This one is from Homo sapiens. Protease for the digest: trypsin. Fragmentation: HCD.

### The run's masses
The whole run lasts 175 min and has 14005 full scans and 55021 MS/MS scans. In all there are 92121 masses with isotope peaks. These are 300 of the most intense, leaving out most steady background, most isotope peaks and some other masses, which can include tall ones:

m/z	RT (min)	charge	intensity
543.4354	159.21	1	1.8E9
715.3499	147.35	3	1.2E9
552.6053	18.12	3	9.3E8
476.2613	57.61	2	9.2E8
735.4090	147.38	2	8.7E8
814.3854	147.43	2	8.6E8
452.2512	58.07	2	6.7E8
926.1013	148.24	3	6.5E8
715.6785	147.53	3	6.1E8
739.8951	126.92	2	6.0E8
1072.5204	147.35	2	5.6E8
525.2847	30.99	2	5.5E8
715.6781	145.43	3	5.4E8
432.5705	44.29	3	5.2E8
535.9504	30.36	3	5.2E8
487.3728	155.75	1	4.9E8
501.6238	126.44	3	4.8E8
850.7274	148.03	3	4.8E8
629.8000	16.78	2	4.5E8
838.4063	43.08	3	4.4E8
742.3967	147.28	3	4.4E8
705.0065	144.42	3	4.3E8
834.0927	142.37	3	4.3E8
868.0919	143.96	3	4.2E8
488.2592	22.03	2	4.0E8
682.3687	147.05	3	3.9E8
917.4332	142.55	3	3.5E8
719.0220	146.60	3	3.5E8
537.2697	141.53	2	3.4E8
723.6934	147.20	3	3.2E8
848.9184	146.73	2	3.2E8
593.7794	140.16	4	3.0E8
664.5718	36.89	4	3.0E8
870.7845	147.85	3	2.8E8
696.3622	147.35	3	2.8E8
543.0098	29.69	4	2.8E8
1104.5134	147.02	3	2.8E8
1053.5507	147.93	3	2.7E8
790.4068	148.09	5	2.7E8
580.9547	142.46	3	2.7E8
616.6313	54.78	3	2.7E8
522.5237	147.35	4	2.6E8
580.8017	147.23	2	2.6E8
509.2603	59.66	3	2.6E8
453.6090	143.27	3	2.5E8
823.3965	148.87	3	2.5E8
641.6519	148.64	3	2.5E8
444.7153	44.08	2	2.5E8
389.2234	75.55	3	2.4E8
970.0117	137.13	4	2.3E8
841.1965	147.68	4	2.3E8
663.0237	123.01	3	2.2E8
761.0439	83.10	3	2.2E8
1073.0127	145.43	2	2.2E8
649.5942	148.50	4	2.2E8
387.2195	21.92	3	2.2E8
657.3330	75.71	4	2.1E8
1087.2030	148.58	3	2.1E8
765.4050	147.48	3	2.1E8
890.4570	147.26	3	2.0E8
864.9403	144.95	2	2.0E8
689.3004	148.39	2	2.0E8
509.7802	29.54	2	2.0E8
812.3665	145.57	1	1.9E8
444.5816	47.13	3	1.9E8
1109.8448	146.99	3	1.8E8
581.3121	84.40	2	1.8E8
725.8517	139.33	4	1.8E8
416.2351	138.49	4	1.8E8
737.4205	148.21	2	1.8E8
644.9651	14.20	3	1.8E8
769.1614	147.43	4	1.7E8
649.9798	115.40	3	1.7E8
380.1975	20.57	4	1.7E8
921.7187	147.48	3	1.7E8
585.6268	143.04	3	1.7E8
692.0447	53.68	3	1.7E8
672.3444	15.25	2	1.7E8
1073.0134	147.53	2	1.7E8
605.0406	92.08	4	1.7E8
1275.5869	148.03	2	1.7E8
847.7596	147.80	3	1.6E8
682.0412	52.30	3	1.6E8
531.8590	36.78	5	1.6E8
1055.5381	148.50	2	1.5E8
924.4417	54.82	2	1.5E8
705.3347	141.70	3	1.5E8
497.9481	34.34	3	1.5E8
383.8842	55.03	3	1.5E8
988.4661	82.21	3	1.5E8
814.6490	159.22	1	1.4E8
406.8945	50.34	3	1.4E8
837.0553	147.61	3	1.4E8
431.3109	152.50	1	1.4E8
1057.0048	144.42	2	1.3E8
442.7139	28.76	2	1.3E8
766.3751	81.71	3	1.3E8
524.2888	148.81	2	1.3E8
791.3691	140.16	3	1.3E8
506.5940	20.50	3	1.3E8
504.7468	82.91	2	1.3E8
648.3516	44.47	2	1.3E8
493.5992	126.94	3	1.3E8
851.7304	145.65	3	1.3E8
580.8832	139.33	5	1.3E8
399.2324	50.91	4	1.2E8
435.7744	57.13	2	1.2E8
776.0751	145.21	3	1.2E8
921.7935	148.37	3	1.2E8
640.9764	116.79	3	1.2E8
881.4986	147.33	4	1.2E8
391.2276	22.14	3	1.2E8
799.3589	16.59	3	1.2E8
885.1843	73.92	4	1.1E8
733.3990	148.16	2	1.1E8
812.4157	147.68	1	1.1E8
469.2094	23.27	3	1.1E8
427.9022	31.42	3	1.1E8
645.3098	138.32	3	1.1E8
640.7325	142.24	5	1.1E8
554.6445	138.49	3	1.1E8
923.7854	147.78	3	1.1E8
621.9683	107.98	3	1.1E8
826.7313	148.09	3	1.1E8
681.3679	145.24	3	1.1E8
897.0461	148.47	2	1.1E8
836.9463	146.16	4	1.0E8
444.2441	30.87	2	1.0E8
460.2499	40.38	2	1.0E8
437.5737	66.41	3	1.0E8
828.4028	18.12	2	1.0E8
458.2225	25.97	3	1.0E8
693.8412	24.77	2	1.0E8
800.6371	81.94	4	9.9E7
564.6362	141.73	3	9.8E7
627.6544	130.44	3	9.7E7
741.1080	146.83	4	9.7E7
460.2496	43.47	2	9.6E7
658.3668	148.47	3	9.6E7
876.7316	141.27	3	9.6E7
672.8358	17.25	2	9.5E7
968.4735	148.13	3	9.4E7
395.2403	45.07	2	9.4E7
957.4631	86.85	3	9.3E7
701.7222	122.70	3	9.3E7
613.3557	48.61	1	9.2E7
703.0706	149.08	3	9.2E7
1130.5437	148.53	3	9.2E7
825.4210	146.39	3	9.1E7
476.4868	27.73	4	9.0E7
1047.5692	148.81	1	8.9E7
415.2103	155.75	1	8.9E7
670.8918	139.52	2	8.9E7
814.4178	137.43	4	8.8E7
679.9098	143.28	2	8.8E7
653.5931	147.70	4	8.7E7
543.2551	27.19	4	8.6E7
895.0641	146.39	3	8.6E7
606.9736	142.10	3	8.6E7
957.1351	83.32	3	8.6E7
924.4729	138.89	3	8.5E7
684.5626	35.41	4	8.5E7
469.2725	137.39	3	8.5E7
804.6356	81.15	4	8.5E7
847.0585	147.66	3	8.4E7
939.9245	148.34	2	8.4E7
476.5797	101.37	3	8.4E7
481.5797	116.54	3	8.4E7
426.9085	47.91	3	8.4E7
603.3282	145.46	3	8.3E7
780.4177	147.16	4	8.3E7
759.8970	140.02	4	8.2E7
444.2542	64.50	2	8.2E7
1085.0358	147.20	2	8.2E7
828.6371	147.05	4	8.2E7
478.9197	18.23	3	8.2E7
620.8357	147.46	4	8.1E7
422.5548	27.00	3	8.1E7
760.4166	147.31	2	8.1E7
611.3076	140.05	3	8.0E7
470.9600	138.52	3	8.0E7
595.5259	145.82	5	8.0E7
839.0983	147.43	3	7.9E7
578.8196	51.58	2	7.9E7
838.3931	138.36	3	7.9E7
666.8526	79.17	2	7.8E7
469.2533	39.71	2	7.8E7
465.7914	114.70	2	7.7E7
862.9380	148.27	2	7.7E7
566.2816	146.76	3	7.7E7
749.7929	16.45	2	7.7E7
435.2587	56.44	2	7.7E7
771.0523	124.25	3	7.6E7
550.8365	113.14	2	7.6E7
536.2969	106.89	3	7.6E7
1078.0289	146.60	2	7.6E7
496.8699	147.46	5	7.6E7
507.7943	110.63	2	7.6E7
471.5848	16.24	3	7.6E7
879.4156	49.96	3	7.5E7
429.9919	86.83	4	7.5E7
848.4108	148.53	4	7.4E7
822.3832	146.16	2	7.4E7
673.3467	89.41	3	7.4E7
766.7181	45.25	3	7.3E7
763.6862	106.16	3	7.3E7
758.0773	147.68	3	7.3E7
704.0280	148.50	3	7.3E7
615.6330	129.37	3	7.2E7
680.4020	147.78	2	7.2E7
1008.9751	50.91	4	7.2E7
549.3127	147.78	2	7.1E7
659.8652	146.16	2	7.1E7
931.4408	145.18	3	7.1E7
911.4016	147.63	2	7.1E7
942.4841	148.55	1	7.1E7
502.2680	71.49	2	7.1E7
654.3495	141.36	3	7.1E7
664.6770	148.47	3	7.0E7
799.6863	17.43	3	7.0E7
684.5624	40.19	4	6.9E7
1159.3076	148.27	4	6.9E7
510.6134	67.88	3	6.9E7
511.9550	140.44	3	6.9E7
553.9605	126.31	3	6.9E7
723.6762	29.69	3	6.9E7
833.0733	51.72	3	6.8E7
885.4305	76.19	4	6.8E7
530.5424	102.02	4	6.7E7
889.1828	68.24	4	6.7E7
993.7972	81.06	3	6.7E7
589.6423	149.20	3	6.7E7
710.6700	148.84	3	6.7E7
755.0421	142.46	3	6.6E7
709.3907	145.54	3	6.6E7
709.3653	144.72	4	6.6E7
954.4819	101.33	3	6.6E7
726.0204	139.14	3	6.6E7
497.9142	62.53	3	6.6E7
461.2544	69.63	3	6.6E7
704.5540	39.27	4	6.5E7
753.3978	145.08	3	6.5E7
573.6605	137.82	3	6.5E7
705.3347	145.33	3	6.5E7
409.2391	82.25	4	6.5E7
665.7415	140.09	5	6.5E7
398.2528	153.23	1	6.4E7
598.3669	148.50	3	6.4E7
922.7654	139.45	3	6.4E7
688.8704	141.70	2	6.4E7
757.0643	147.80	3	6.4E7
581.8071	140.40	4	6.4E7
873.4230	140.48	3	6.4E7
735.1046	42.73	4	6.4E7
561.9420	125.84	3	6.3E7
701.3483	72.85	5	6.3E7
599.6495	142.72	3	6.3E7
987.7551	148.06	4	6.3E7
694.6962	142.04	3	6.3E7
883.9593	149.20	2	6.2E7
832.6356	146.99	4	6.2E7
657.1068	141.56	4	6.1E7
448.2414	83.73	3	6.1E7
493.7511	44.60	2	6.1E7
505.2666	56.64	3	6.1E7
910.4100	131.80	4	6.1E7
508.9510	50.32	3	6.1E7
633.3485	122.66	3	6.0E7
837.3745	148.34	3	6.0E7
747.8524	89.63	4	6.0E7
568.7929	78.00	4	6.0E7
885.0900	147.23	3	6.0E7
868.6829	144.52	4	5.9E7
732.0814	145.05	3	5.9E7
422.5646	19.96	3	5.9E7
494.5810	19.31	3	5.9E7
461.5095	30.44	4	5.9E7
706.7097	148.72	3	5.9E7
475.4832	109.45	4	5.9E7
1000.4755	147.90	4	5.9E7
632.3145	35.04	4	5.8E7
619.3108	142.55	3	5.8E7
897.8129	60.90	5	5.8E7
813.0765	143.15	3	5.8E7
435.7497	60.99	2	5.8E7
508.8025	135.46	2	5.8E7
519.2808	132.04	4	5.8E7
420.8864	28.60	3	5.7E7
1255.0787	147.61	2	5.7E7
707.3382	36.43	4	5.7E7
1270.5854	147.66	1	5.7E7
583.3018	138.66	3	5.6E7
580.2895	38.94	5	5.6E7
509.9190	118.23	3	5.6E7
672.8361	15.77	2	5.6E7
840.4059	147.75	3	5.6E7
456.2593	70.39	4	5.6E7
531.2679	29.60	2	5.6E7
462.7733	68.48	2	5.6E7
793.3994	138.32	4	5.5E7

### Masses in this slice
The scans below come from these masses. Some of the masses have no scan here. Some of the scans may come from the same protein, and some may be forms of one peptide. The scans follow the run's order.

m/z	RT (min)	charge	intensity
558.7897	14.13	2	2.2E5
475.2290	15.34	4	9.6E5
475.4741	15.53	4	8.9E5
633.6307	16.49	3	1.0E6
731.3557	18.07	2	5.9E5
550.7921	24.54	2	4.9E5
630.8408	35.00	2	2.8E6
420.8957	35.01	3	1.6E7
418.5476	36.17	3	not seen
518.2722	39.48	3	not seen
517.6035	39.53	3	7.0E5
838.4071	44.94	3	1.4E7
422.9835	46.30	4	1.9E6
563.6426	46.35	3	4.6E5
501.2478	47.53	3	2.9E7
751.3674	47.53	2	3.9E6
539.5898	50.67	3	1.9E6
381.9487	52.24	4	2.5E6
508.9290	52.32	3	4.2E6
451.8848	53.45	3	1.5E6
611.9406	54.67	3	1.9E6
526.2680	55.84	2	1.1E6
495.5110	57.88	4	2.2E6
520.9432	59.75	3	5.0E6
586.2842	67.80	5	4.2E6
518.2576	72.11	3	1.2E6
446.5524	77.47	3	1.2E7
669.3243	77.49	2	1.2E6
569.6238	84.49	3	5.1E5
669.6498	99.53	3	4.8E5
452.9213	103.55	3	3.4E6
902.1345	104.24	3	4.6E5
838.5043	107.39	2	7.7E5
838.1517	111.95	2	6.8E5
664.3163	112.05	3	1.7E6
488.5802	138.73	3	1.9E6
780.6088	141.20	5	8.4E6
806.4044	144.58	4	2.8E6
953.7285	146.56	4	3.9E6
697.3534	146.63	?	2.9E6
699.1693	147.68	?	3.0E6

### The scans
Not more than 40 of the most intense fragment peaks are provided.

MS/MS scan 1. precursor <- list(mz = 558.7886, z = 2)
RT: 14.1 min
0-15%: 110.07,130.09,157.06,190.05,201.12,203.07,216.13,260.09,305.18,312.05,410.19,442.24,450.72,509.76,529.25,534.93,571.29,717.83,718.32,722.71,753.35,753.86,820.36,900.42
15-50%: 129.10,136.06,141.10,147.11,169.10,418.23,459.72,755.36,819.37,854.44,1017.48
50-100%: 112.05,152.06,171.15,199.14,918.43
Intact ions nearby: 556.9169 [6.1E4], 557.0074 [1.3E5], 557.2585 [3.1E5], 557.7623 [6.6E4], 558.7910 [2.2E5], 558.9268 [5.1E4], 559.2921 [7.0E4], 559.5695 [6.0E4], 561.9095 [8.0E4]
Putative peptide: VVVTM(ox)EHSAK (99%)
Protein: Succinyl-CoA:3-ketoacid coenzyme A transferase 1, mitochondrial (OXCT1, P55809)
Fragment ions: y(1) 147.11, y(3) 305.18, y(4) 442.24, y(5) 571.29, y(6) 718.32, y(7) 819.37, y(7)^2+ 410.19, y(8) 918.43, y(8)^2+ 459.72, b(2) 199.14, y(1)-H2O 129.10, y(1)-NH3 130.09, y(2)-NH3 201.12, y(7)-CH4SO 755.36, y(8)-CH4SO 854.44, y(8)-H2O 900.42, y(8)-H2O^2+ 450.72, a(2) 171.15, Imm-H 110.07

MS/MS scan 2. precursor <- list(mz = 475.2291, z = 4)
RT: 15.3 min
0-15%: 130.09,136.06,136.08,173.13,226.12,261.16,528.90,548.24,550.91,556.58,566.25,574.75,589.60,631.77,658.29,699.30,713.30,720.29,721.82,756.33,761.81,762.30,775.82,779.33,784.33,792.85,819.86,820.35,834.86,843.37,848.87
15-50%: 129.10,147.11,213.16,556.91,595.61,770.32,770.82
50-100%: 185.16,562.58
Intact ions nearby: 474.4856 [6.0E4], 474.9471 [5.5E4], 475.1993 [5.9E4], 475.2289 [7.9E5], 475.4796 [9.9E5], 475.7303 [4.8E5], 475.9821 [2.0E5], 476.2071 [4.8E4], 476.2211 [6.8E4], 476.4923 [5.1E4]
Putative peptide: LVTGDRNNSSC(cam)RNYNK (90%)
Protein: Gap junction alpha-1 protein (GJA1, P17302)
Fragment ions: y(1) 147.11, y(2) 261.16, y(13)^2+ 792.85, y(13)^3+ 528.90, y(14)^2+ 843.37, y(14)^3+ 562.58, y(15)^3+ 595.61, b(2) 213.16, y(1)-H2O 129.10, y(1)-NH3 130.09, y(13)-NH3^2+ 784.33, y(14)-NH3^2+ 834.86, a(2) 185.16, Imm-Y 136.08

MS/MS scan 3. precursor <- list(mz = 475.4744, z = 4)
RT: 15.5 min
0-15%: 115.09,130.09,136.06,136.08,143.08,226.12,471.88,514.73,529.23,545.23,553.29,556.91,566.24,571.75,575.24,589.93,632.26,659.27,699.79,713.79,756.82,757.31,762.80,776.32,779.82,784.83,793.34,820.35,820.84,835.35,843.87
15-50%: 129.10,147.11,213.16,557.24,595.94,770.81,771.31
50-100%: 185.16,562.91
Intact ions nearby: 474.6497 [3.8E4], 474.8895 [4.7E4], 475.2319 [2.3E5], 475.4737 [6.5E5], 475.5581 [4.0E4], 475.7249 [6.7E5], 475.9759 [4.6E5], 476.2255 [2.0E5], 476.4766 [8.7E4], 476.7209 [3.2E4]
Relative to scan 2, the neutral mass is about 0.98 Da heavier. Shared peaks include scan 2's b(2) and y(1). Shifted by that mass, divided by the ion's charge: that scan's y(13)^2+ to 793.34, y(13)^3+ to 529.23, y(14)^2+ to 843.87, y(14)^3+ to 562.91, y(15)^3+ to 595.94.
Putative peptide: LVTGDRN(deam)NSSC(cam)RNYNK (65%) / LVTGDRNN(deam)SSC(cam)RNYNK (10%) / LVTGDR(cit)NNSSC(cam)RNYNK (10%)
The peaks do not settle the modification site.
Protein: Gap junction alpha-1 protein (GJA1, P17302)
Fragment ions under the best match: y(1) 147.11, y(8)^2+ 514.73, y(9)^2+ 571.75, y(11)^3+ 471.88, y(13)^2+ 793.34, y(13)^3+ 529.23, y(14)^2+ 843.87, y(14)^3+ 562.91, y(15)^3+ 595.94, b(2) 213.16, y(1)-H2O 129.10, y(1)-NH3 130.09, y(13)-NH3^2+ 784.83, y(14)-NH3^2+ 835.35, a(2) 185.16, Imm-Y 136.08

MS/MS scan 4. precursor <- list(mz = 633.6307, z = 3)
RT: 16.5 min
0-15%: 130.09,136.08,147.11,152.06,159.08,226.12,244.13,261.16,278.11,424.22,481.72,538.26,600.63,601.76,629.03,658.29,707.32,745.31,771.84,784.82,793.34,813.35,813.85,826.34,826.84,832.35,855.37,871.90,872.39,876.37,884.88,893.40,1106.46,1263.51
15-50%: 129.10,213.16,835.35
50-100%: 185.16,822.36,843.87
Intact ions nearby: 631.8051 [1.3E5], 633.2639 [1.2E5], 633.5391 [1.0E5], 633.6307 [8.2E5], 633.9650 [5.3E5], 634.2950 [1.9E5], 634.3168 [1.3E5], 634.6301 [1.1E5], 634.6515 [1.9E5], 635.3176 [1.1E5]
Relative to scan 2, the neutral mass is about 0.98 Da heavier. Recurring here: scan 2's b(2), y(1) and y(2). Moved by the same mass, divided by the ion's charge: that scan's y(13)^2+ to 793.34, y(14)^2+ to 843.87.
Putative peptide: LVTGDRNNSSC(cam)R(cit)NYNK (75%) / LVTGDRNNSSC(cam)RN(deam)YNK (15%)
The peaks do not settle the modification site.
Protein: Gap junction alpha-1 protein (GJA1, P17302)
Fragment ions under the best match: y(1) 147.11, y(2) 261.16, y(3) 424.22, y(4) 538.26, y(6) 855.37, y(11)^2+ 707.32, y(13)^2+ 793.34, y(14)^2+ 843.87, y(15)^2+ 893.40, b(2) 213.16, y(1)-H2O 129.10, y(1)-NH3 130.09, y(2)-NH3 244.13, y(13)-NH3^2+ 784.82, y(14)-NH3^2+ 835.35, y(15)-NH3^2+ 884.88, a(2) 185.16, int TG 159.08, int NY 278.11, Imm-Y 136.08

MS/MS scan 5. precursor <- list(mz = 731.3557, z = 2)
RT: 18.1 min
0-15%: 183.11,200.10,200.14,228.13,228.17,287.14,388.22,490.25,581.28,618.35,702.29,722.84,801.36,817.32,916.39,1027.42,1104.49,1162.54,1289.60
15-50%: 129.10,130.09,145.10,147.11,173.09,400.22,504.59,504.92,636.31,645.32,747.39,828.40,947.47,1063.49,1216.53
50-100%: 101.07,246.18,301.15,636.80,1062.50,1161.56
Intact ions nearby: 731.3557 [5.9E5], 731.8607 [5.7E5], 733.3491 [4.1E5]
Putative peptide: TAQVDAEEKEDVK (99%)
Protein: ATP synthase peripheral stalk subunit d, mitochondrial (ATP5PD, O75947)
Fragment ions: y(1) 147.11, y(2) 246.18, y(4) 490.25, y(5) 618.35, y(6) 747.39, y(8) 947.47, y(9) 1062.50, y(10) 1161.56, y(10)^2+ 581.28, y(11)^2+ 645.32, b(2) 173.09, b(3) 301.15, b(4) 400.22, b(11) 1216.53, y(1)-H2O 129.10, y(1)-NH3 130.09, y(2)-H2O 228.17, y(11)-H2O^2+ 636.31, y(11)-NH3^2+ 636.80, a(2) 145.10, prec-NH3^2+ 722.84, int AQ 200.10, int QV-CO 200.14, int QV 228.13, Imm-Q 101.07

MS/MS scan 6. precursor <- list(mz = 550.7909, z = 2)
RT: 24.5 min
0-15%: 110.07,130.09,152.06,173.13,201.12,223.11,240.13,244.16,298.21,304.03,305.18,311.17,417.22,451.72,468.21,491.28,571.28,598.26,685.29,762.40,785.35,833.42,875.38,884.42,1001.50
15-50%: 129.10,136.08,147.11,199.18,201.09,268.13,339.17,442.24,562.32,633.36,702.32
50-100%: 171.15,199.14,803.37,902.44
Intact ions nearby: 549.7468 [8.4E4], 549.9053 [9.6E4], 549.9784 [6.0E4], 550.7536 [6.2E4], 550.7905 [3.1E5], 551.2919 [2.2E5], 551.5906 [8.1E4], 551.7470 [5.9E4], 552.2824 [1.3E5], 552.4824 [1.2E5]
Compared with scan 1, the neutral mass is about 16.00 Da lighter. Shared peaks include scan 1's b(2), y(1), y(3), y(4) and y(5). Moved by the same mass, divided by the ion's charge: that scan's y(6) to 702.32, y(7) to 803.37, y(8) to 902.44, y(8)^2+ to 451.72.
Putative peptide: VVVTMEHSAK (99%)
Protein: Succinyl-CoA:3-ketoacid coenzyme A transferase 1, mitochondrial (OXCT1, P55809)
Fragment ions: y(1) 147.11, y(3) 305.18, y(4) 442.24, y(5) 571.28, y(6) 702.32, y(7) 803.37, y(8) 902.44, y(8)^2+ 451.72, y(9) 1001.50, b(2) 199.14, b(3) 298.21, y(1)-H2O 129.10, y(1)-NH3 130.09, y(2)-NH3 201.12, y(6)-NH3 685.29, y(8)-H2O 884.42, a(2) 171.15, Imm-H 110.07

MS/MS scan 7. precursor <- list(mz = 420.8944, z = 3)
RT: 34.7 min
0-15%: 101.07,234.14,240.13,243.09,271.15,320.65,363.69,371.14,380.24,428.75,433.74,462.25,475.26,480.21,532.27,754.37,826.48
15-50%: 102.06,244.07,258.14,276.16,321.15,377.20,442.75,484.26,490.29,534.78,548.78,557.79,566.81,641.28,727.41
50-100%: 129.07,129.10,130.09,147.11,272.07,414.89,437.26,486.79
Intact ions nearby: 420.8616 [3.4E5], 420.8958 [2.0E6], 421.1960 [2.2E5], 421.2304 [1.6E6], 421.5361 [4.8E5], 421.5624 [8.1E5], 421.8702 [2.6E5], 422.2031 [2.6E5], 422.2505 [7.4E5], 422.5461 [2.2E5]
Putative peptide: QC(cam)VNRIITEK (99%)
Protein: Succinyl-CoA:3-ketoacid coenzyme A transferase 1, mitochondrial (OXCT1, P55809)
Fragment ions: y(1) 147.11, y(2) 276.16, y(3) 377.20, y(4) 490.29, y(6)^2+ 380.24, y(7)^2+ 437.26, y(8)^2+ 486.79, y(9)^2+ 566.81, b(7)^2+ 442.75, b(9)^2+ 557.79, y(1)-H2O 129.10, y(1)-NH3 130.09, y(2)-H2O 258.14, y(7)-NH3^2+ 428.75, b(2)-NH3 272.07, b(3)-NH3 371.14, b(5)-NH3 641.28, b(5)-H2O^2+ 320.65, b(5)-NH3^2+ 321.15, b(6)-NH3 754.37, b(7)-H2O^2+ 433.74, b(8)-H2O^2+ 484.26, b(9)-H2O^2+ 548.78, a(1) 101.07, prec-H2O^3+ 414.89, int NR 271.15, Imm-E 102.06

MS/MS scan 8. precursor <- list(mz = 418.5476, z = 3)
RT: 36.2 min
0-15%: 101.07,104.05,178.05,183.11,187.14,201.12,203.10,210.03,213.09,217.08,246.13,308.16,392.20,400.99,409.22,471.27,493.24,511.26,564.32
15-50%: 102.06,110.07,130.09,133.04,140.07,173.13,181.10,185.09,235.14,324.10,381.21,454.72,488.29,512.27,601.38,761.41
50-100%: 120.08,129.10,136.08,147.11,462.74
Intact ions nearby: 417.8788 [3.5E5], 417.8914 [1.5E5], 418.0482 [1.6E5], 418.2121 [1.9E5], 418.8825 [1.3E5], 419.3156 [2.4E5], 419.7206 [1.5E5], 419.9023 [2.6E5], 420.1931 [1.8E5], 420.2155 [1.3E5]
Putative peptide: ETVYC(cam)IGQRK (99%)
Protein: SH2/SH3 adapter protein NCK1 (NCK1, P16333)
Fragment ions: y(1) 147.11, y(4) 488.29, y(5) 601.38, y(6) 761.41, y(6)^2+ 381.21, y(7)^2+ 462.74, y(8)^2+ 512.27, y(1)-H2O 129.10, y(1)-NH3 130.09, y(4)-NH3 471.27, b(2)-H2O 213.09, a(1) 102.06, a(2) 203.10, int TV-CO 173.13, int TV-H2O 183.11, int TV 201.12, int YC(cam) 324.10, Imm-Q 101.07, Imm-C(cam) 133.04, Imm-Y 136.08

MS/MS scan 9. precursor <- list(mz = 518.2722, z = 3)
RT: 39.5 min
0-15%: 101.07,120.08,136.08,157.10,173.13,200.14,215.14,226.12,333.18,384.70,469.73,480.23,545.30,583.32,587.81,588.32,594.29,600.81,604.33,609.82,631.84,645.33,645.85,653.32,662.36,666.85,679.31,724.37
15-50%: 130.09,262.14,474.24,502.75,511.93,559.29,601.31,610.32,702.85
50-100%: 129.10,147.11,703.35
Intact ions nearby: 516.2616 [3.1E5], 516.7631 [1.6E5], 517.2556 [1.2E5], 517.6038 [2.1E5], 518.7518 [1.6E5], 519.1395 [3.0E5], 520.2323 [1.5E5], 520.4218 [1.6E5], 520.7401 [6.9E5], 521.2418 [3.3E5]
Putative peptide: RRSVTMTDGLTADK picked at isotope +2 (90%)
Protein: SH2 domain-containing protein 3C (SH2D3C, Q8N5H7)
Fragment ions: y(1) 147.11, y(2) 262.14, y(3) 333.18, y(6) 604.33, b(8)^2+ 474.24, b(9)^2+ 502.75, b(10)^2+ 559.29, b(11)^2+ 609.82, b(12)^2+ 645.33, b(13)^2+ 702.85, y(1)-H2O 129.10, y(1)-NH3 130.09, b(5)-NH3 583.32, b(11)-H2O^2+ 600.81, prec-NH3^3+ 511.93, int LT 215.14, b(11)-H2O^2+ isotope 601.31, b(11)^2+ isotope 610.32, b(13)^2+ isotope 703.35

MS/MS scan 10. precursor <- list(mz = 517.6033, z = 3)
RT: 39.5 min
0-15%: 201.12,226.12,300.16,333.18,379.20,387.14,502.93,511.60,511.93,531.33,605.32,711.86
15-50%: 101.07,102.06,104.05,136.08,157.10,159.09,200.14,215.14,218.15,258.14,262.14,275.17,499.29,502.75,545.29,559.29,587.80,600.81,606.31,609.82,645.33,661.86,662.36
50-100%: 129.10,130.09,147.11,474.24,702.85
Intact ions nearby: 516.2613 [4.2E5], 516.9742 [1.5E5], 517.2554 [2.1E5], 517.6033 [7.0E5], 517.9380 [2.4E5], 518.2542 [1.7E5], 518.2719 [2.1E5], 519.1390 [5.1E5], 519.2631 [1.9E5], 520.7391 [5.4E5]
Putative peptide: RRSVTMTDGLTADK (90%)
Protein: SH2 domain-containing protein 3C (SH2D3C, Q8N5H7)
Fragment ions: y(1) 147.11, y(2) 262.14, y(3) 333.18, b(8)^2+ 474.24, b(9)^2+ 502.75, b(10)^2+ 559.29, b(11)^2+ 609.82, b(12)^2+ 645.33, b(13)^2+ 702.85, y(1)-H2O 129.10, y(1)-NH3 130.09, b(11)-H2O^2+ 600.81, prec-H2O^3+ 511.60, int VT 201.12, int LT 215.14, Imm-M 104.05, prec-H2O^3+ isotope 511.93

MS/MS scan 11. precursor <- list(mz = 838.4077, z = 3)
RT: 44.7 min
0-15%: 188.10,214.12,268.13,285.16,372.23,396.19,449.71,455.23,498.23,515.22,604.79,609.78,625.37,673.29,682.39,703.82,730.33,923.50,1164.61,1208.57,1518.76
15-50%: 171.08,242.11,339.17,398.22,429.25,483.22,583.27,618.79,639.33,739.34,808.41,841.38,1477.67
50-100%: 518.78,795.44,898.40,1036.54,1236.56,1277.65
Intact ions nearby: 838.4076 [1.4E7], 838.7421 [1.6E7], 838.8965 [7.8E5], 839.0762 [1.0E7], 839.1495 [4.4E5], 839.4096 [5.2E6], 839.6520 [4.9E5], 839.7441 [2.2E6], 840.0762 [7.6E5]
Putative peptide: unassigned

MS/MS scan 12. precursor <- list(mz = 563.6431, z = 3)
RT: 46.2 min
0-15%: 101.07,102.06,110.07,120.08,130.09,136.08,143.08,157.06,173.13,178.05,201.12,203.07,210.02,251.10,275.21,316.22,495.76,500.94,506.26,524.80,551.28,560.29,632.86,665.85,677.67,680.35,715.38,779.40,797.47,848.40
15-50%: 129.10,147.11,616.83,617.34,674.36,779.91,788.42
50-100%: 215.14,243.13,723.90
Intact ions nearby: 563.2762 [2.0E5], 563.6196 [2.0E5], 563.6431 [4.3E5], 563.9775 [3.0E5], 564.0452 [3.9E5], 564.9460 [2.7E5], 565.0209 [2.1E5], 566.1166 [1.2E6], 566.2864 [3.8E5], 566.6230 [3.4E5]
Putative peptide: IEVNNATARVMTNKK (99%)
Protein: RNA binding protein fox-1 homolog 1 (RBFOX1, Q9NWB1) (or a close relative)
Fragment ions: y(1) 147.11, y(2) 275.21, y(9)^2+ 524.80, y(11)^2+ 617.34, y(12)^2+ 674.36, y(13)^2+ 723.90, y(14)^2+ 788.42, b(2) 243.13, y(1)-H2O 129.10, y(1)-NH3 130.09, y(12)-NH3^2+ 665.85, y(13)-NH3^2+ 715.38, y(14)-H2O^2+ 779.40, a(2) 215.14, Imm-E 102.06, y(14)-H2O^2+ isotope 779.91

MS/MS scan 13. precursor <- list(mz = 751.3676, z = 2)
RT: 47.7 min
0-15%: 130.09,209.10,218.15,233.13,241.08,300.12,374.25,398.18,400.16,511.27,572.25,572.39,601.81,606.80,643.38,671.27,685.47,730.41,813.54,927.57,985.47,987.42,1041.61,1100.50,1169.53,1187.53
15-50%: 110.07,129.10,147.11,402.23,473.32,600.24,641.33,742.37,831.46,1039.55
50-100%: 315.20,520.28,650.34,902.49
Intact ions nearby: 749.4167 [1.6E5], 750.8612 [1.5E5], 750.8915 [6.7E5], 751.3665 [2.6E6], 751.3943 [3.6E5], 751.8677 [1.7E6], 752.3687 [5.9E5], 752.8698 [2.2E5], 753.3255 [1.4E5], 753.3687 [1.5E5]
Putative peptide: SDPYHATSGALSPAK (99%)
Protein: Gap junction alpha-1 protein (GJA1, P17302)
Fragment ions: y(1) 147.11, y(2) 218.15, y(3) 315.20, y(4) 402.23, y(7) 643.38, y(8) 730.41, y(9) 831.46, y(10) 902.49, y(11) 1039.55, y(11)^2+ 520.28, y(12)^2+ 601.81, y(13)^2+ 650.34, b(3) 300.12, b(5) 600.24, b(6) 671.27, b(10) 987.42, b(11) 1100.50, b(12) 1187.53, y(1)-H2O 129.10, y(1)-NH3 130.09, y(11)-H2O^2+ 511.27, y(13)-H2O^2+ 641.33, b(12)-H2O 1169.53, a(5) 572.25, int HA 209.10, int PYH 398.18, Imm-H 110.07

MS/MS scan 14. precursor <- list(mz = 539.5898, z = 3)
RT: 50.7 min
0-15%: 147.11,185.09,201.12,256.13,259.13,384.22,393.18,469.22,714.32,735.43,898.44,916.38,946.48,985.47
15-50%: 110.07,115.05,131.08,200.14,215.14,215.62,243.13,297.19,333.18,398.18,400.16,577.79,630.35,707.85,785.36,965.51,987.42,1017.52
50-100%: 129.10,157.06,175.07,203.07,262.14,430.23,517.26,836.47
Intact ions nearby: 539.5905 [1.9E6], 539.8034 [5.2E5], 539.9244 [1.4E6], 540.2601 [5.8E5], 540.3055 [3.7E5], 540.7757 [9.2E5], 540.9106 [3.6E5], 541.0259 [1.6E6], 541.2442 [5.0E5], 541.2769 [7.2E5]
Against scan 13, the neutral mass is about 115.03 Da heavier. Recurring here: that scan's b(10). Shifted by that mass: scan 13's y(1) to 262.14 (y(2) here), y(2) to 333.18 (y(3) here), y(3) to 430.23 (y(4) here), y(4) to 517.26 (y(5) here), y(9) to 946.48 (y(10) here).
Putative peptide: SDPYHATSGALSPAKD (99%)
Protein: Gap junction alpha-1 protein (GJA1, P17302)
Fragment ions: y(2) 262.14, y(3) 333.18, y(4) 430.23, y(4)^2+ 215.62, y(5) 517.26, y(5)^2+ 259.13, y(6) 630.35, y(10) 946.48, y(11) 1017.52, y(12)^2+ 577.79, y(14)^2+ 707.85, b(2) 203.07, b(9) 916.38, b(10) 987.42, a(2) 175.07, int SP 185.09, int AK 200.14, int LS 201.12, int SPA 256.13, int PAK 297.19, int SPAK 384.22, int PYH 398.18, int PYHA 469.22, Imm-H 110.07

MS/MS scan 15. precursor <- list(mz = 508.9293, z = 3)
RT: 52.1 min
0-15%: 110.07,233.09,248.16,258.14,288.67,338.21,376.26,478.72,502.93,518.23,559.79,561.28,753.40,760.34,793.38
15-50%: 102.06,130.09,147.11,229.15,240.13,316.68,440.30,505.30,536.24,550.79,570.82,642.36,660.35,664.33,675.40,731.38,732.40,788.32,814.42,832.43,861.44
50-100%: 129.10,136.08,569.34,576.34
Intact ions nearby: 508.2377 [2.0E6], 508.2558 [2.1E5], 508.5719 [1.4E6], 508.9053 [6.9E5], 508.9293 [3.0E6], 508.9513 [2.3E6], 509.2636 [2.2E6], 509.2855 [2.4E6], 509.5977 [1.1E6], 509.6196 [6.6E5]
Putative peptide: ARIVEYEKEMEK (99%)
Protein: ATP synthase peripheral stalk subunit d, mitochondrial (ATP5PD, O75947)
Fragment ions: y(1) 147.11, y(4) 536.24, y(5) 664.33, y(6) 793.38, y(7)^2+ 478.72, b(4) 440.30, b(5) 569.34, b(6) 732.40, b(7) 861.44, b(9)^2+ 559.79, y(1)-H2O 129.10, y(1)-NH3 130.09, y(2)-H2O 258.14, y(4)-H2O 518.23, b(9)-H2O^2+ 550.79, prec-H2O^3+ 502.93, Imm-E 102.06, Imm-Y 136.08

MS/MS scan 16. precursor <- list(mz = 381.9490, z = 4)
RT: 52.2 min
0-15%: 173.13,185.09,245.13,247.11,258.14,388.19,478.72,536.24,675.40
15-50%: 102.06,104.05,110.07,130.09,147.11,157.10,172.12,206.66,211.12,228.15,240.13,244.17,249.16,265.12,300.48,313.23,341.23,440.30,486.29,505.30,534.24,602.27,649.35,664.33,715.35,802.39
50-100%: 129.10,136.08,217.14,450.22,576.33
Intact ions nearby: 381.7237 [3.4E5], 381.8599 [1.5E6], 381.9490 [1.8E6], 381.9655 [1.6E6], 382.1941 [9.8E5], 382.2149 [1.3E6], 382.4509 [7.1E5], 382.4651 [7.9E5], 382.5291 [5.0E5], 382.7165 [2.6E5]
The same neutral mass as scan 15, at another charge and at about the same time. Recurring here: that scan's b(4), y(1), y(4), y(5) and y(7)^2+.
Putative peptide: ARIVEYEKEMEK (99%)
Protein: ATP synthase peripheral stalk subunit d, mitochondrial (ATP5PD, O75947)
Fragment ions: y(1) 147.11, y(4) 536.24, y(5) 664.33, y(7)^2+ 478.72, b(2) 228.15, b(3) 341.23, b(4) 440.30, y(1)-H2O 129.10, y(1)-NH3 130.09, y(2)-H2O 258.14, y(6)-H2O^2+ 388.19, y(8)-H2O^2+ 534.24, b(2)-NH3 211.12, a(3) 313.23, Imm-E 102.06, Imm-M 104.05, Imm-Y 136.08

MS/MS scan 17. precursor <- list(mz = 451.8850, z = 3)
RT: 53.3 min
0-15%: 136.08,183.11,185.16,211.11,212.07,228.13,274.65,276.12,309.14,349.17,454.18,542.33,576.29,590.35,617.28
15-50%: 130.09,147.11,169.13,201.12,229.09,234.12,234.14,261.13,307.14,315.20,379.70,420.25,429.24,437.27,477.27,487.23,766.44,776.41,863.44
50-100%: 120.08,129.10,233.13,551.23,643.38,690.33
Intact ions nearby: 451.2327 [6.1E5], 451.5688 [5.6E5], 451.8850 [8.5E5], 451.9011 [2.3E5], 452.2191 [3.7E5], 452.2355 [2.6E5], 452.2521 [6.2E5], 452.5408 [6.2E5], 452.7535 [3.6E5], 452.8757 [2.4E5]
Putative peptide: SARNFNLPM(ox)C(cam)K (99%)
Protein: Succinyl-CoA:3-ketoacid coenzyme A transferase 1, mitochondrial (OXCT1, P55809)
Fragment ions: y(1) 147.11, y(2) 307.14, y(3) 454.18, y(4) 551.23, y(4)^2+ 276.12, b(5) 576.29, b(6) 690.33, y(1)-H2O 129.10, y(1)-NH3 130.09, y(4)-CH4SO 487.23, Imm-F 120.08
Likely also present: M(ox)LTINPAK, 2+, precursor 452.25. Ions: b(2) 261.13, y(3) 315.20, y(4) 429.24, y(5) 542.33, y(6) 643.38

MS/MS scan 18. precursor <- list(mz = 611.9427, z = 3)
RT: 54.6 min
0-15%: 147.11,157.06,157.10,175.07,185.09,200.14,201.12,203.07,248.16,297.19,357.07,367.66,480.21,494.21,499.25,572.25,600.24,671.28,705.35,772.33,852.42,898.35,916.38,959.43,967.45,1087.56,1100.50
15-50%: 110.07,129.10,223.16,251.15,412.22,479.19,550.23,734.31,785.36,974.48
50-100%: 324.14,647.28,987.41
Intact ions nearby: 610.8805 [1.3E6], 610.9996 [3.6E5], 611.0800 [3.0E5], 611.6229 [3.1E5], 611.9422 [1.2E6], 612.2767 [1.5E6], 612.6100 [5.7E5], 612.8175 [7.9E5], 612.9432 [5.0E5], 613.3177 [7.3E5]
Relative to scan 14, the neutral mass is about 217.06 Da heavier. The peaks in common include scan 14's b(2), b(9) and b(10). Moved by the same mass, divided by the ion's charge: that scan's y(2) to 479.19 (y(4) here), y(3) to 550.23 (y(5) here), y(4) to 647.28 (y(6) here), y(4)^2+ to 324.14 (y(6)^2+ here), y(5) to 734.31 (y(7) here).
Putative peptide: SDPYHATSGALSPAKDC(cam)G (99%)
Protein: Gap junction alpha-1 protein (GJA1, P17302)
Fragment ions: y(4) 479.19, y(5) 550.23, y(6) 647.28, y(6)^2+ 324.14, y(7) 734.31, y(7)^2+ 367.66, b(2) 203.07, b(5) 600.24, b(6) 671.28, b(7) 772.33, b(9) 916.38, b(10) 987.41, b(10)^2+ 494.21, b(11) 1100.50, a(2) 175.07, a(5) 572.25, int SP-CO 157.10, int SP 185.09, int AK 200.14, int LS 201.12, int PAK 297.19, int PAKD 412.22, Imm-H 110.07

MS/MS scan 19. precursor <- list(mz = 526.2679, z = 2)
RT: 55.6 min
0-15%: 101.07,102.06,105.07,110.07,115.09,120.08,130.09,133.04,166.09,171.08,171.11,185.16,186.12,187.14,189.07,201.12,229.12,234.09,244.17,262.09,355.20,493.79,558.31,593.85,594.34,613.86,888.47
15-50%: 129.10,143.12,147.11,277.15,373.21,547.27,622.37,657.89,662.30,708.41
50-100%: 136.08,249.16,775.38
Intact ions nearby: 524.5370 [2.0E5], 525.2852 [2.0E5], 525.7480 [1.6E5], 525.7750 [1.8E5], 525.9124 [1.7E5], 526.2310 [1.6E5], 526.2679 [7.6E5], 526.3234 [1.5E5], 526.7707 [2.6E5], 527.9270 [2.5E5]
Putative peptide: YILDSSPEK (99%)
Protein: SH2 domain-containing protein 3C (SH2D3C, Q8N5H7)
Fragment ions: y(1) 147.11, y(3) 373.21, y(5) 547.27, y(6) 662.30, y(7) 775.38, y(8) 888.47, b(2) 277.15, y(1)-H2O 129.10, y(1)-NH3 130.09, y(3)-H2O 355.20, a(2) 249.16, int LD-CO 201.12, int LD 229.12, Imm-E 102.06, Imm-Y 136.08

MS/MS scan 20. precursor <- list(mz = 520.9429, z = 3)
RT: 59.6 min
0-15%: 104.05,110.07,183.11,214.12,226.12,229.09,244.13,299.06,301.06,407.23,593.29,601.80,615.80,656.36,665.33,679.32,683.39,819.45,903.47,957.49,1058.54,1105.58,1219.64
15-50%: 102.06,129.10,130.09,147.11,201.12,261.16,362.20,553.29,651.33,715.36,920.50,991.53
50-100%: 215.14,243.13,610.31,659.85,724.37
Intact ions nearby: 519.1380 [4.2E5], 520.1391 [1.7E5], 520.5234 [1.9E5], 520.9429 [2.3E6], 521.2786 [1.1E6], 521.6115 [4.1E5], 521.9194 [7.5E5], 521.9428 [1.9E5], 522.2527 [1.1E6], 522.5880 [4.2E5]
Compared with scan 12, the neutral mass is about 128.10 Da lighter. Recurring here: scan 12's b(2) and y(1). Moved by the same mass, divided by the ion's charge: that scan's y(11)^2+ to 553.29 (y(10)^2+ here), y(12)^2+ to 610.31 (y(11)^2+ here), y(13)^2+ to 659.85 (y(12)^2+ here), y(14)^2+ to 724.37 (y(13)^2+ here).
Putative peptide: IEVNNATARVMTNK (99%)
Protein: RNA binding protein fox-1 homolog 1 (RBFOX1, Q9NWB1) (or a close relative)
Fragment ions: y(1) 147.11, y(2) 261.16, y(3) 362.20, y(7) 819.45, y(8) 920.50, y(9) 991.53, y(10) 1105.58, y(10)^2+ 553.29, y(11)^2+ 610.31, y(12)^2+ 659.85, y(13)^2+ 724.37, b(2) 243.13, y(1)-H2O 129.10, y(1)-NH3 130.09, y(8)-NH3 903.47, y(11)-NH3^2+ 601.80, y(12)-NH3^2+ 651.33, y(13)-H2O^2+ 715.36, a(2) 215.14, int VN 214.12, int NN 229.09, Imm-E 102.06, Imm-M 104.05

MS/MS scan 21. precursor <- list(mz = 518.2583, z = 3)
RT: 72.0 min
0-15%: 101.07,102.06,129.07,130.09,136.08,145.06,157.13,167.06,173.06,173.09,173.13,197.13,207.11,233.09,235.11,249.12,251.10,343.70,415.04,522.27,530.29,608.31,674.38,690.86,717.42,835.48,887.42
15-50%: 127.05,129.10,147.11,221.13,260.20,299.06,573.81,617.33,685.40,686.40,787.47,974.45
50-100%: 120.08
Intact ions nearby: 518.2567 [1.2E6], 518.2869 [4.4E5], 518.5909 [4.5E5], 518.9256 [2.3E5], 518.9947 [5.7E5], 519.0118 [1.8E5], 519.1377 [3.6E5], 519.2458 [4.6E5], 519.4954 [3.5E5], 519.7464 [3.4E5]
Putative peptide: GDFSSNEVVRSDLK (99%)
Protein: FERM domain-containing protein 4A (FRMD4A, Q9P2Q2)
Fragment ions: y(1) 147.11, y(2) 260.20, y(6) 717.42, y(9)^2+ 530.29, y(10)^2+ 573.81, y(11)^2+ 617.33, y(12)^2+ 690.86, b(2) 173.06, y(1)-H2O 129.10, y(1)-NH3 130.09, a(2) 145.06, int FS-CO 207.11, int FS 235.11, Imm-E 102.06, Imm-F 120.08

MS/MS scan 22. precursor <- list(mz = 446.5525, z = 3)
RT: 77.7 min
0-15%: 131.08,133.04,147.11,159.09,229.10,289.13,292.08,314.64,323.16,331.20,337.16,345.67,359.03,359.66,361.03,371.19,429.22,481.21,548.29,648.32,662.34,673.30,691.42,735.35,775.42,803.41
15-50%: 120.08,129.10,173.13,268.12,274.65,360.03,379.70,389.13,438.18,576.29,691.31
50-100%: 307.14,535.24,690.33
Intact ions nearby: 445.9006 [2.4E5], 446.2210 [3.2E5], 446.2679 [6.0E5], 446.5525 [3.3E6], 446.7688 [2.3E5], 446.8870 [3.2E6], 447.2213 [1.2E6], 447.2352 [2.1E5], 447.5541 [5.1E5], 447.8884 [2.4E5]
Relative to scan 17, this peptide measures about 16.00 Da lighter. Shared peaks include scan 17's b(5), b(6), y(1) and y(2). Shifted by that mass, divided by the ion's charge: that scan's y(3) to 438.18, y(4) to 535.24, y(4)^2+ to 268.12.
Putative peptide: SARNFNLPMC(cam)K (99%)
Protein: Succinyl-CoA:3-ketoacid coenzyme A transferase 1, mitochondrial (OXCT1, P55809)
Fragment ions: y(1) 147.11, y(2) 307.14, y(3) 438.18, y(4) 535.24, y(4)^2+ 268.12, y(5) 648.32, b(4) 429.22, b(5) 576.29, b(6) 690.33, b(6)^2+ 345.67, b(7) 803.41, y(1)-H2O 129.10, y(2)-H2O 289.13, b(6)-NH3 673.30, b(6)-NH3^2+ 337.16, a(2) 131.08, a(5) 548.29, a(6) 662.34, a(7) 775.42, int PM 229.10, int MC(cam) 292.08, int PMC(cam) 389.13, Imm-F 120.08, Imm-C(cam) 133.04

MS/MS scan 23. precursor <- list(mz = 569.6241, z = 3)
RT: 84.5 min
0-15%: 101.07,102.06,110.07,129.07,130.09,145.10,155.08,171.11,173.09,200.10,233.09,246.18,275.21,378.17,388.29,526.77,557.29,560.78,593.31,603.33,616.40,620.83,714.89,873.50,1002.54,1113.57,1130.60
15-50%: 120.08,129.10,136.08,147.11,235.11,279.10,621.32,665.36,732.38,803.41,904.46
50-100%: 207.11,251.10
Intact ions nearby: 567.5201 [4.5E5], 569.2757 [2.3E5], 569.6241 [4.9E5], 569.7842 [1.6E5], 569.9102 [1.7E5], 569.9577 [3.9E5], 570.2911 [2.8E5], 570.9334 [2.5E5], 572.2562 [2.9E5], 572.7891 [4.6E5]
Putative peptide: DYVAQQEQELDIKK (99%)
Protein: SH2/SH3 adapter protein NCK1 (NCK1, P16333)
Fragment ions: y(1) 147.11, y(2) 275.21, y(3) 388.29, y(5) 616.40, y(7) 873.50, y(8) 1002.54, y(9) 1130.60, y(11)^2+ 665.36, y(12)^2+ 714.89, b(2) 279.10, b(3) 378.17, y(1)-H2O 129.10, y(1)-NH3 130.09, y(9)-NH3 1113.57, y(9)-NH3^2+ 557.29, y(10)-H2O^2+ 620.83, y(10)-NH3^2+ 621.32, a(2) 251.10, int VA 171.11, int AQ 200.10, Imm-Q 101.07, Imm-E 102.06, Imm-Y 136.08

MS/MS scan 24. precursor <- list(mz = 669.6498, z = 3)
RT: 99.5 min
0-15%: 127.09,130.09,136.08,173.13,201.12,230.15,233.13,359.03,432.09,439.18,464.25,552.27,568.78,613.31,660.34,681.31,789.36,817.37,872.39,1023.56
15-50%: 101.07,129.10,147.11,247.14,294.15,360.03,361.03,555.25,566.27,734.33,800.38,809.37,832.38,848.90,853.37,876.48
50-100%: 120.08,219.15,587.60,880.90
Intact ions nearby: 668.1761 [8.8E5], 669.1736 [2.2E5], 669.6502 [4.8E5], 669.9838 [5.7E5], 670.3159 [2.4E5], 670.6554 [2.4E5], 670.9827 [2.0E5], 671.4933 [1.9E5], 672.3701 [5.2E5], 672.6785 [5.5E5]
Putative peptide: VFPPDEIEQVSNKDDM(ox)K (90%)
Protein: Mitochondrial carrier homolog 1 (MTCH1, Q9NZJ7)
Fragment ions: y(1) 147.11, y(2) 294.15, y(7) 853.37, y(14)^2+ 832.38, y(14)^3+ 555.25, y(15)^2+ 880.90, y(15)^3+ 587.60, b(2) 247.14, y(1)-H2O 129.10, y(1)-NH3 130.09, y(2)-CH4SO 230.15, y(14)-CH4SO^2+ 800.38, y(15)-CH4SO^2+ 848.90, y(15)-NH3^2+ 872.39, a(2) 219.15, int PPDE 439.18, int PPDEI 552.27, int PPDEIE 681.31, Imm-Q 101.07, Imm-F 120.08

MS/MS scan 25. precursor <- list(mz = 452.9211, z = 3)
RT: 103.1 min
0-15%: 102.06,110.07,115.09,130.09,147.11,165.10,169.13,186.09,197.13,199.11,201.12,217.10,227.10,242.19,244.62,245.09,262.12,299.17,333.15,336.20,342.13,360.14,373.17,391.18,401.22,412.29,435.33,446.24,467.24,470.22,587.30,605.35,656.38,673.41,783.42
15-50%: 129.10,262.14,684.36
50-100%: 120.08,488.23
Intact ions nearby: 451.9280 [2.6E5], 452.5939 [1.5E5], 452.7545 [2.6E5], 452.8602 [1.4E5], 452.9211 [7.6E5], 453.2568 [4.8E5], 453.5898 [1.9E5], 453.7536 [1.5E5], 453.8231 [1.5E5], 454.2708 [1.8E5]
Putative peptide: FNALKVPVPEDK (99%)
Protein: ATP synthase peripheral stalk subunit d, mitochondrial (ATP5PD, O75947)
Fragment ions: y(1) 147.11, y(2) 262.14, y(3) 391.18, y(4) 488.23, y(4)^2+ 244.62, y(5) 587.30, y(6) 684.36, y(7) 783.42, y(11)^2+ 605.35, b(2) 262.12, b(3) 333.15, b(4) 446.24, b(6) 673.41, y(1)-H2O 129.10, y(1)-NH3 130.09, y(3)-H2O 373.17, y(4)-H2O 470.22, b(2)-NH3 245.09, b(6)-NH3 656.38, int VP-CO 169.13, int NA 186.09, int VP 197.13, int PE-CO 199.11, int PE 227.10, int LK 242.19, int NAL 299.17, int PED 342.13, int ALKV 412.29, Imm-E 102.06, Imm-F 120.08

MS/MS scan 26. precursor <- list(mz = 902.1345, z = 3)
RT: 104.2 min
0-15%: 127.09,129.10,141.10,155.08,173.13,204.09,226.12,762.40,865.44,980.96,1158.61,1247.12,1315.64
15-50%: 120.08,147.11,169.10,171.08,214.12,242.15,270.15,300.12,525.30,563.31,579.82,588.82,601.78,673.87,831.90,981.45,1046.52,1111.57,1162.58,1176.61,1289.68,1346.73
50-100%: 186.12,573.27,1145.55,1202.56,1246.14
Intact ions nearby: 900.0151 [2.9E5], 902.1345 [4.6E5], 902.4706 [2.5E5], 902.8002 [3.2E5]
Putative peptide: NVPATPPRTGSPLTIGPGNDQSATEVK (90%)
Protein: SH3-containing GRB2-like protein 3-interacting protein 1 (SGIP1, Q9BQI5)
Fragment ions: y(1) 147.11, y(7) 762.40, y(11)^2+ 573.27, y(12) 1202.56, y(12)^2+ 601.78, y(13) 1315.64, y(22)^2+ 1111.57, y(25)^2+ 1246.14, b(2) 214.12, y(1)-H2O 129.10, a(2) 186.12, int GP-CO 127.09, int PA-CO 141.10, int GP 155.08, int PA 169.10, int PAT 270.15

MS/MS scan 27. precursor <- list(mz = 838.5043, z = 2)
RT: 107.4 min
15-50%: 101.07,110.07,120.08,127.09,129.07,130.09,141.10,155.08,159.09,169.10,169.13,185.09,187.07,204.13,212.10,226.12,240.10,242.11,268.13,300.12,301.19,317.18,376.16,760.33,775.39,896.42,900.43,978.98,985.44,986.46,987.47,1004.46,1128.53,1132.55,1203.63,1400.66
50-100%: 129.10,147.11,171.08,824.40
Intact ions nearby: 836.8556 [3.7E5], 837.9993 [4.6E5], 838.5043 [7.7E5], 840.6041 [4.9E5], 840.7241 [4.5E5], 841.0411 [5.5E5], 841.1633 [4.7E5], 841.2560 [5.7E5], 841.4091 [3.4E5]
Putative peptide: unknown

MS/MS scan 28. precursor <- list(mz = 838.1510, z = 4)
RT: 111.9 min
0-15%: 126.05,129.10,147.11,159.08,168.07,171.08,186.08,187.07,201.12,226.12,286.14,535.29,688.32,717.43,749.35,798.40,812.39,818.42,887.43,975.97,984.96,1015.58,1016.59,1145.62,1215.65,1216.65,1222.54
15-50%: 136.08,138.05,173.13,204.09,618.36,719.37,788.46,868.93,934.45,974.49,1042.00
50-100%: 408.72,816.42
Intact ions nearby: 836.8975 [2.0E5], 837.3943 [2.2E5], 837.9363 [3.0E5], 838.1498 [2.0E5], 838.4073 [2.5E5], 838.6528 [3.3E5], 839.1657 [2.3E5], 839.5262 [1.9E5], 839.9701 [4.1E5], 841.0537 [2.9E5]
Putative peptide: VATQEGKEITC(cam)RSYLMTNYESAPPSPQYK picked at isotope +1 (90%)
Protein: Gamma-glutamylcyclotransferase (GGCT, O75223)
Fragment ions: y(1) 147.11, y(4) 535.29, y(6) 719.37, y(7) 816.42, y(7)^2+ 408.72, y(9) 974.49, b(14)^2+ 812.39, b(15)^2+ 868.93, b(16)^2+ 934.45, b(18)^2+ 1042.00, b(19)^3+ 749.35, y(1)-H2O 129.10, b(17)-H2O^2+ 975.97, int SA 159.08, int EG 187.07, int PQ 226.12, Imm-Y 136.08

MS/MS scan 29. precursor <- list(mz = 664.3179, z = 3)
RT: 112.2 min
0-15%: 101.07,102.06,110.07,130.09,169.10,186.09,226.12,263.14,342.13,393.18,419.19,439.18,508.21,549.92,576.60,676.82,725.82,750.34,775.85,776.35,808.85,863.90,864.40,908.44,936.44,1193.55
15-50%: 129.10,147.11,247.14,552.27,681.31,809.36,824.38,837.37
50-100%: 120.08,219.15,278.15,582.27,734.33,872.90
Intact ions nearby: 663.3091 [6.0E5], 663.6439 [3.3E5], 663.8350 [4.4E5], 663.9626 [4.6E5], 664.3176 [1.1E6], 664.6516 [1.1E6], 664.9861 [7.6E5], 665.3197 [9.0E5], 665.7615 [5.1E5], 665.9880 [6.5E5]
Compared with scan 24, this peptide measures about 16.00 Da lighter. Recurring here: that scan's b(2) and y(1). Shifted by that mass, divided by the ion's charge: scan 24's y(2) to 278.15, y(7) to 837.37, y(14)^2+ to 824.38, y(14)^3+ to 549.92, y(15)^2+ to 872.90.
Putative peptide: VFPPDEIEQVSNKDDMK (99%)
Protein: Mitochondrial carrier homolog 1 (MTCH1, Q9NZJ7)
Fragment ions: y(1) 147.11, y(2) 278.15, y(3) 393.18, y(4) 508.21, y(6) 750.34, y(7) 837.37, y(7)^2+ 419.19, y(8) 936.44, y(10) 1193.55, y(13)^2+ 775.85, y(14)^2+ 824.38, y(14)^3+ 549.92, y(15)^2+ 872.90, y(15)^3+ 582.27, b(2) 247.14, y(1)-H2O 129.10, y(1)-NH3 130.09, y(15)-H2O^2+ 863.90, y(15)-NH3^2+ 864.40, a(2) 219.15, int PDE 342.13, int PPDE 439.18, int PPDEI 552.27, int PPDEIE 681.31, Imm-Q 101.07, Imm-E 102.06, Imm-F 120.08, y(13)^2+ isotope 776.35

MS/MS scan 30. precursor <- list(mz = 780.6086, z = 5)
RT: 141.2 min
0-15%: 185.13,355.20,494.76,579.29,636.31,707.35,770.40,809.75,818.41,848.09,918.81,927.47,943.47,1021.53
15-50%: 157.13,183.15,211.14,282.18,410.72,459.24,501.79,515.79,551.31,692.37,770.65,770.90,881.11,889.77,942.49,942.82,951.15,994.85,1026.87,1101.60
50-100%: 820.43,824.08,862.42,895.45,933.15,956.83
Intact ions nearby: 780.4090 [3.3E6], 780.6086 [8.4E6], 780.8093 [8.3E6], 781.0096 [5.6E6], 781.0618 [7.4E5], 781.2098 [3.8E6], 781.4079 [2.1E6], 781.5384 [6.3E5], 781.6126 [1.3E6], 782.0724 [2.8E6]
Putative peptide: LAAGHELQPLAIVDQ(deam)RPSSRASSRASSRPRPDDLEI picked at isotope +2 (30%) / LAAGHELQPLAIVDQRPSSRASSRASSRPRPDDLEI picked at isotope +3 (30%)
A deamidated peptide is hard to tell from a heavier isotope of the unmodified one.
Protein: Gap junction alpha-1 protein (GJA1, P17302), if the peptide is right
Fragment ions under the best match: b(2) 185.13, b(6) 579.29, b(7) 692.37, b(8) 820.43, b(8)^2+ 410.72, b(9)^2+ 459.24, b(10)^2+ 515.79, b(11) 1101.60, b(11)^2+ 551.31, b(15)-H2O^2+ 770.40, b(15)-NH3^2+ 770.90, a(2) 157.13, int PLA 282.18

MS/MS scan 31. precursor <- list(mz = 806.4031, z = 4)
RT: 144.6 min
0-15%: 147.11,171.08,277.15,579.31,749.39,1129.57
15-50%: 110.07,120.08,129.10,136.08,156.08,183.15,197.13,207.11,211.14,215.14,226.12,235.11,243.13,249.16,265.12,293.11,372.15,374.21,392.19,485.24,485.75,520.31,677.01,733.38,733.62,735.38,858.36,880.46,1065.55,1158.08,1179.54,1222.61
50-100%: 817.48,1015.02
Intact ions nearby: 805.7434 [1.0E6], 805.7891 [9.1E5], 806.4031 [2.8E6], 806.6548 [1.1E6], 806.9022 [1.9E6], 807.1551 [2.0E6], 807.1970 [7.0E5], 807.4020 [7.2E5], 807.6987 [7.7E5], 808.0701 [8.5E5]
Putative peptide: EYPLYIEGGATPVVVRSLESDQEGHYSVK (90%)
Protein: FERM domain-containing protein 4A (FRMD4A, Q9P2Q2)
Fragment ions: y(1) 147.11, y(18)^2+ 1015.02, y(18)^3+ 677.01, y(19)^2+ 1065.55, y(21)^2+ 1129.57, y(22)^2+ 1158.08, y(23)^2+ 1222.61, y(27)^4+ 733.38, b(2) 293.11, y(1)-H2O 129.10, b(3)-H2O 372.15, b(4)-H2O 485.24, a(2) 265.12, int YPL 374.21, Imm-H 110.07, Imm-Y 136.08, y(27)^4+ isotope 733.62

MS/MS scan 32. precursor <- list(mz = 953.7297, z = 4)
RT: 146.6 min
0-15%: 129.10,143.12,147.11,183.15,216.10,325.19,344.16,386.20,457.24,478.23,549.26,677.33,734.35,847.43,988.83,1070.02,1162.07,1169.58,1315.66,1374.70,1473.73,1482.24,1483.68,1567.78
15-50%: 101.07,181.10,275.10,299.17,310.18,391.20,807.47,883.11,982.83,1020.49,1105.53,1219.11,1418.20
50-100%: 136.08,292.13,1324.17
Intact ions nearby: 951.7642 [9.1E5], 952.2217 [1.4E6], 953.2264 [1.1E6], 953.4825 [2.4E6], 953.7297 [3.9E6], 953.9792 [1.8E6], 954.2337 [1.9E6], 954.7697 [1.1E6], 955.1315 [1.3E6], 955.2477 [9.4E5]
Putative peptide: YQVSAQGIQSTPLNLAVNWRC(cam)EPSSTDLRIDYK picked at isotope +2 (99%)
Protein: SH3-containing GRB2-like protein 3-interacting protein 1 (SGIP1, Q9BQI5)
Fragment ions: y(1) 147.11, y(2) 310.18, y(6) 807.47, y(16)^2+ 1020.49, y(17)^2+ 1070.02, y(18)^2+ 1105.53, y(19)^2+ 1162.07, y(20)^2+ 1219.11, y(22)^2+ 1324.17, y(22)^3+ 883.11, y(23)^2+ 1374.70, y(24)^2+ 1418.20, y(25)^2+ 1482.24, b(2) 292.13, b(3) 391.20, b(4) 478.23, b(5) 549.26, b(6) 677.33, b(7) 734.35, b(8) 847.43, y(1)-H2O 129.10, y(22)-NH3^2+ 1315.66, y(25)-NH3^2+ 1473.73, b(2)-NH3 275.10, int QS 216.10, int QGI 299.17, int PLN 325.19, int SAQG 344.16, int QVSA 386.20, Imm-Q 101.07, Imm-Y 136.08

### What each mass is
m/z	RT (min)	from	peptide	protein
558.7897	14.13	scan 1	VVVTM(ox)EHSAK	OXCT1
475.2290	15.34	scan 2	LVTGDRNNSSC(cam)RNYNK	GJA1
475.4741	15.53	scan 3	LVTGDRN(deam)NSSC(cam)RNYNK (site uncertain)	GJA1
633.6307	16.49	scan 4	LVTGDRNNSSC(cam)R(cit)NYNK (site uncertain)	GJA1
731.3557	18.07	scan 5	TAQVDAEEKEDVK	ATP5PD
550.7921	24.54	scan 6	VVVTMEHSAK	OXCT1
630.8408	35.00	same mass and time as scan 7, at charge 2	QC(cam)VNRIITEK	OXCT1
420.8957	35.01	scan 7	QC(cam)VNRIITEK	OXCT1
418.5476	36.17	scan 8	ETVYC(cam)IGQRK	NCK1
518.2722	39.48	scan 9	RRSVTMTDGLTADK picked at isotope +2	SH2D3C
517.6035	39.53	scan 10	RRSVTMTDGLTADK	SH2D3C
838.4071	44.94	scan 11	unlabelled	-
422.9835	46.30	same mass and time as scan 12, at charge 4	IEVNNATARVMTNKK	RBFOX1 (or a close relative)
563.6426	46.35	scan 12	IEVNNATARVMTNKK	RBFOX1 (or a close relative)
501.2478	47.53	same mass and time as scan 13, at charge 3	SDPYHATSGALSPAK	GJA1
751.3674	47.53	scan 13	SDPYHATSGALSPAK	GJA1
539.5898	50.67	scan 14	SDPYHATSGALSPAKD	GJA1
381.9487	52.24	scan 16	ARIVEYEKEMEK	ATP5PD
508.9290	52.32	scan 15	ARIVEYEKEMEK	ATP5PD
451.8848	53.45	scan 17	SARNFNLPM(ox)C(cam)K	OXCT1
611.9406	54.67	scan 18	SDPYHATSGALSPAKDC(cam)G	GJA1
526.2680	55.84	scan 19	YILDSSPEK	SH2D3C
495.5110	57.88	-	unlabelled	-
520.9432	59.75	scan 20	IEVNNATARVMTNK	RBFOX1 (or a close relative)
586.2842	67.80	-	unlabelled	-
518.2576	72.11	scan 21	GDFSSNEVVRSDLK	FRMD4A
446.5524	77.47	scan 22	SARNFNLPMC(cam)K	OXCT1
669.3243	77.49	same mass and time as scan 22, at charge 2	SARNFNLPMC(cam)K	OXCT1
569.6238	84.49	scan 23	DYVAQQEQELDIKK	NCK1
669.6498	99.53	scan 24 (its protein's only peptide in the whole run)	VFPPDEIEQVSNKDDM(ox)K	MTCH1 (rests on one peptide)
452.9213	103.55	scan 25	FNALKVPVPEDK	ATP5PD
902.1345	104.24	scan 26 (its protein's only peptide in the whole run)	NVPATPPRTGSPLTIGPGNDQSATEVK	SGIP1 (rests on one peptide)
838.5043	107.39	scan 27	unlabelled	-
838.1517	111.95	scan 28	VATQEGKEITC(cam)RSYLMTNYESAPPSPQYK picked at isotope +1	GGCT
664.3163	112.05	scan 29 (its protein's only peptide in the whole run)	VFPPDEIEQVSNKDDMK	MTCH1 (rests on one peptide)
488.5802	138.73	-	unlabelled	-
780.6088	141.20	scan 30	LAAGHELQPLAIVDQ(deam)RPSSRASSRASSRPRPDDLEI picked at isotope +2 (only a guess)	GJA1, if the peptide is right
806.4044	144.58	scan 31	EYPLYIEGGATPVVVRSLESDQEGHYSVK	FRMD4A
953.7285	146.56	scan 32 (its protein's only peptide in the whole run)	YQVSAQGIQSTPLNLAVNWRC(cam)EPSSTDLRIDYK picked at isotope +2	SGIP1 (rests on one peptide)
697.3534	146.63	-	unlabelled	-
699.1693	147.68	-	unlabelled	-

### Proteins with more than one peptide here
- Scans 1, 6, 7, 17 and 22: 3 peptides of Succinyl-CoA:3-ketoacid coenzyme A transferase 1, mitochondrial (OXCT1, P55809). These scans cover residues 226-236, 437-446 and 464-473 of its 520 residues.
- Scans 2, 3, 4, 13, 14 and 18: 4 peptides of Gap junction alpha-1 protein (GJA1, P17302). These scans cover residues 244-261 and 288-303 of its 382 residues. Scan 30 may belong here too.
- Scans 5, 15, 16 and 25: 3 peptides of ATP synthase peripheral stalk subunit d, mitochondrial (ATP5PD, O75947). These scans cover residues 74-85, 87-99 and 110-121 of its 161 residues.
- Scans 8 and 23: 2 peptides of SH2/SH3 adapter protein NCK1 (NCK1, P16333). These scans cover residues 12-25 and 336-345 of its 377 residues.
- Scans 9, 10 and 19: 2 peptides of SH2 domain-containing protein 3C (SH2D3C, Q8N5H7). These scans cover residues 191-199 and 357-370 of its 860 residues.
- Scans 12 and 20: 2 peptides of RNA binding protein fox-1 homolog 1 (RBFOX1, Q9NWB1). These scans cover residues 186-200 of its 397 residues. Each could also come from a close relative.
- Scans 21 and 31: 2 peptides of FERM domain-containing protein 4A (FRMD4A, Q9P2Q2). These scans cover residues 151-164 and 836-864 of its 1039 residues.
- Scans 26 and 32: 2 peptides of SH3-containing GRB2-like protein 3-interacting protein 1 (SGIP1, Q9BQI5). These scans cover residues 255-281 and 676-708 of its 828 residues.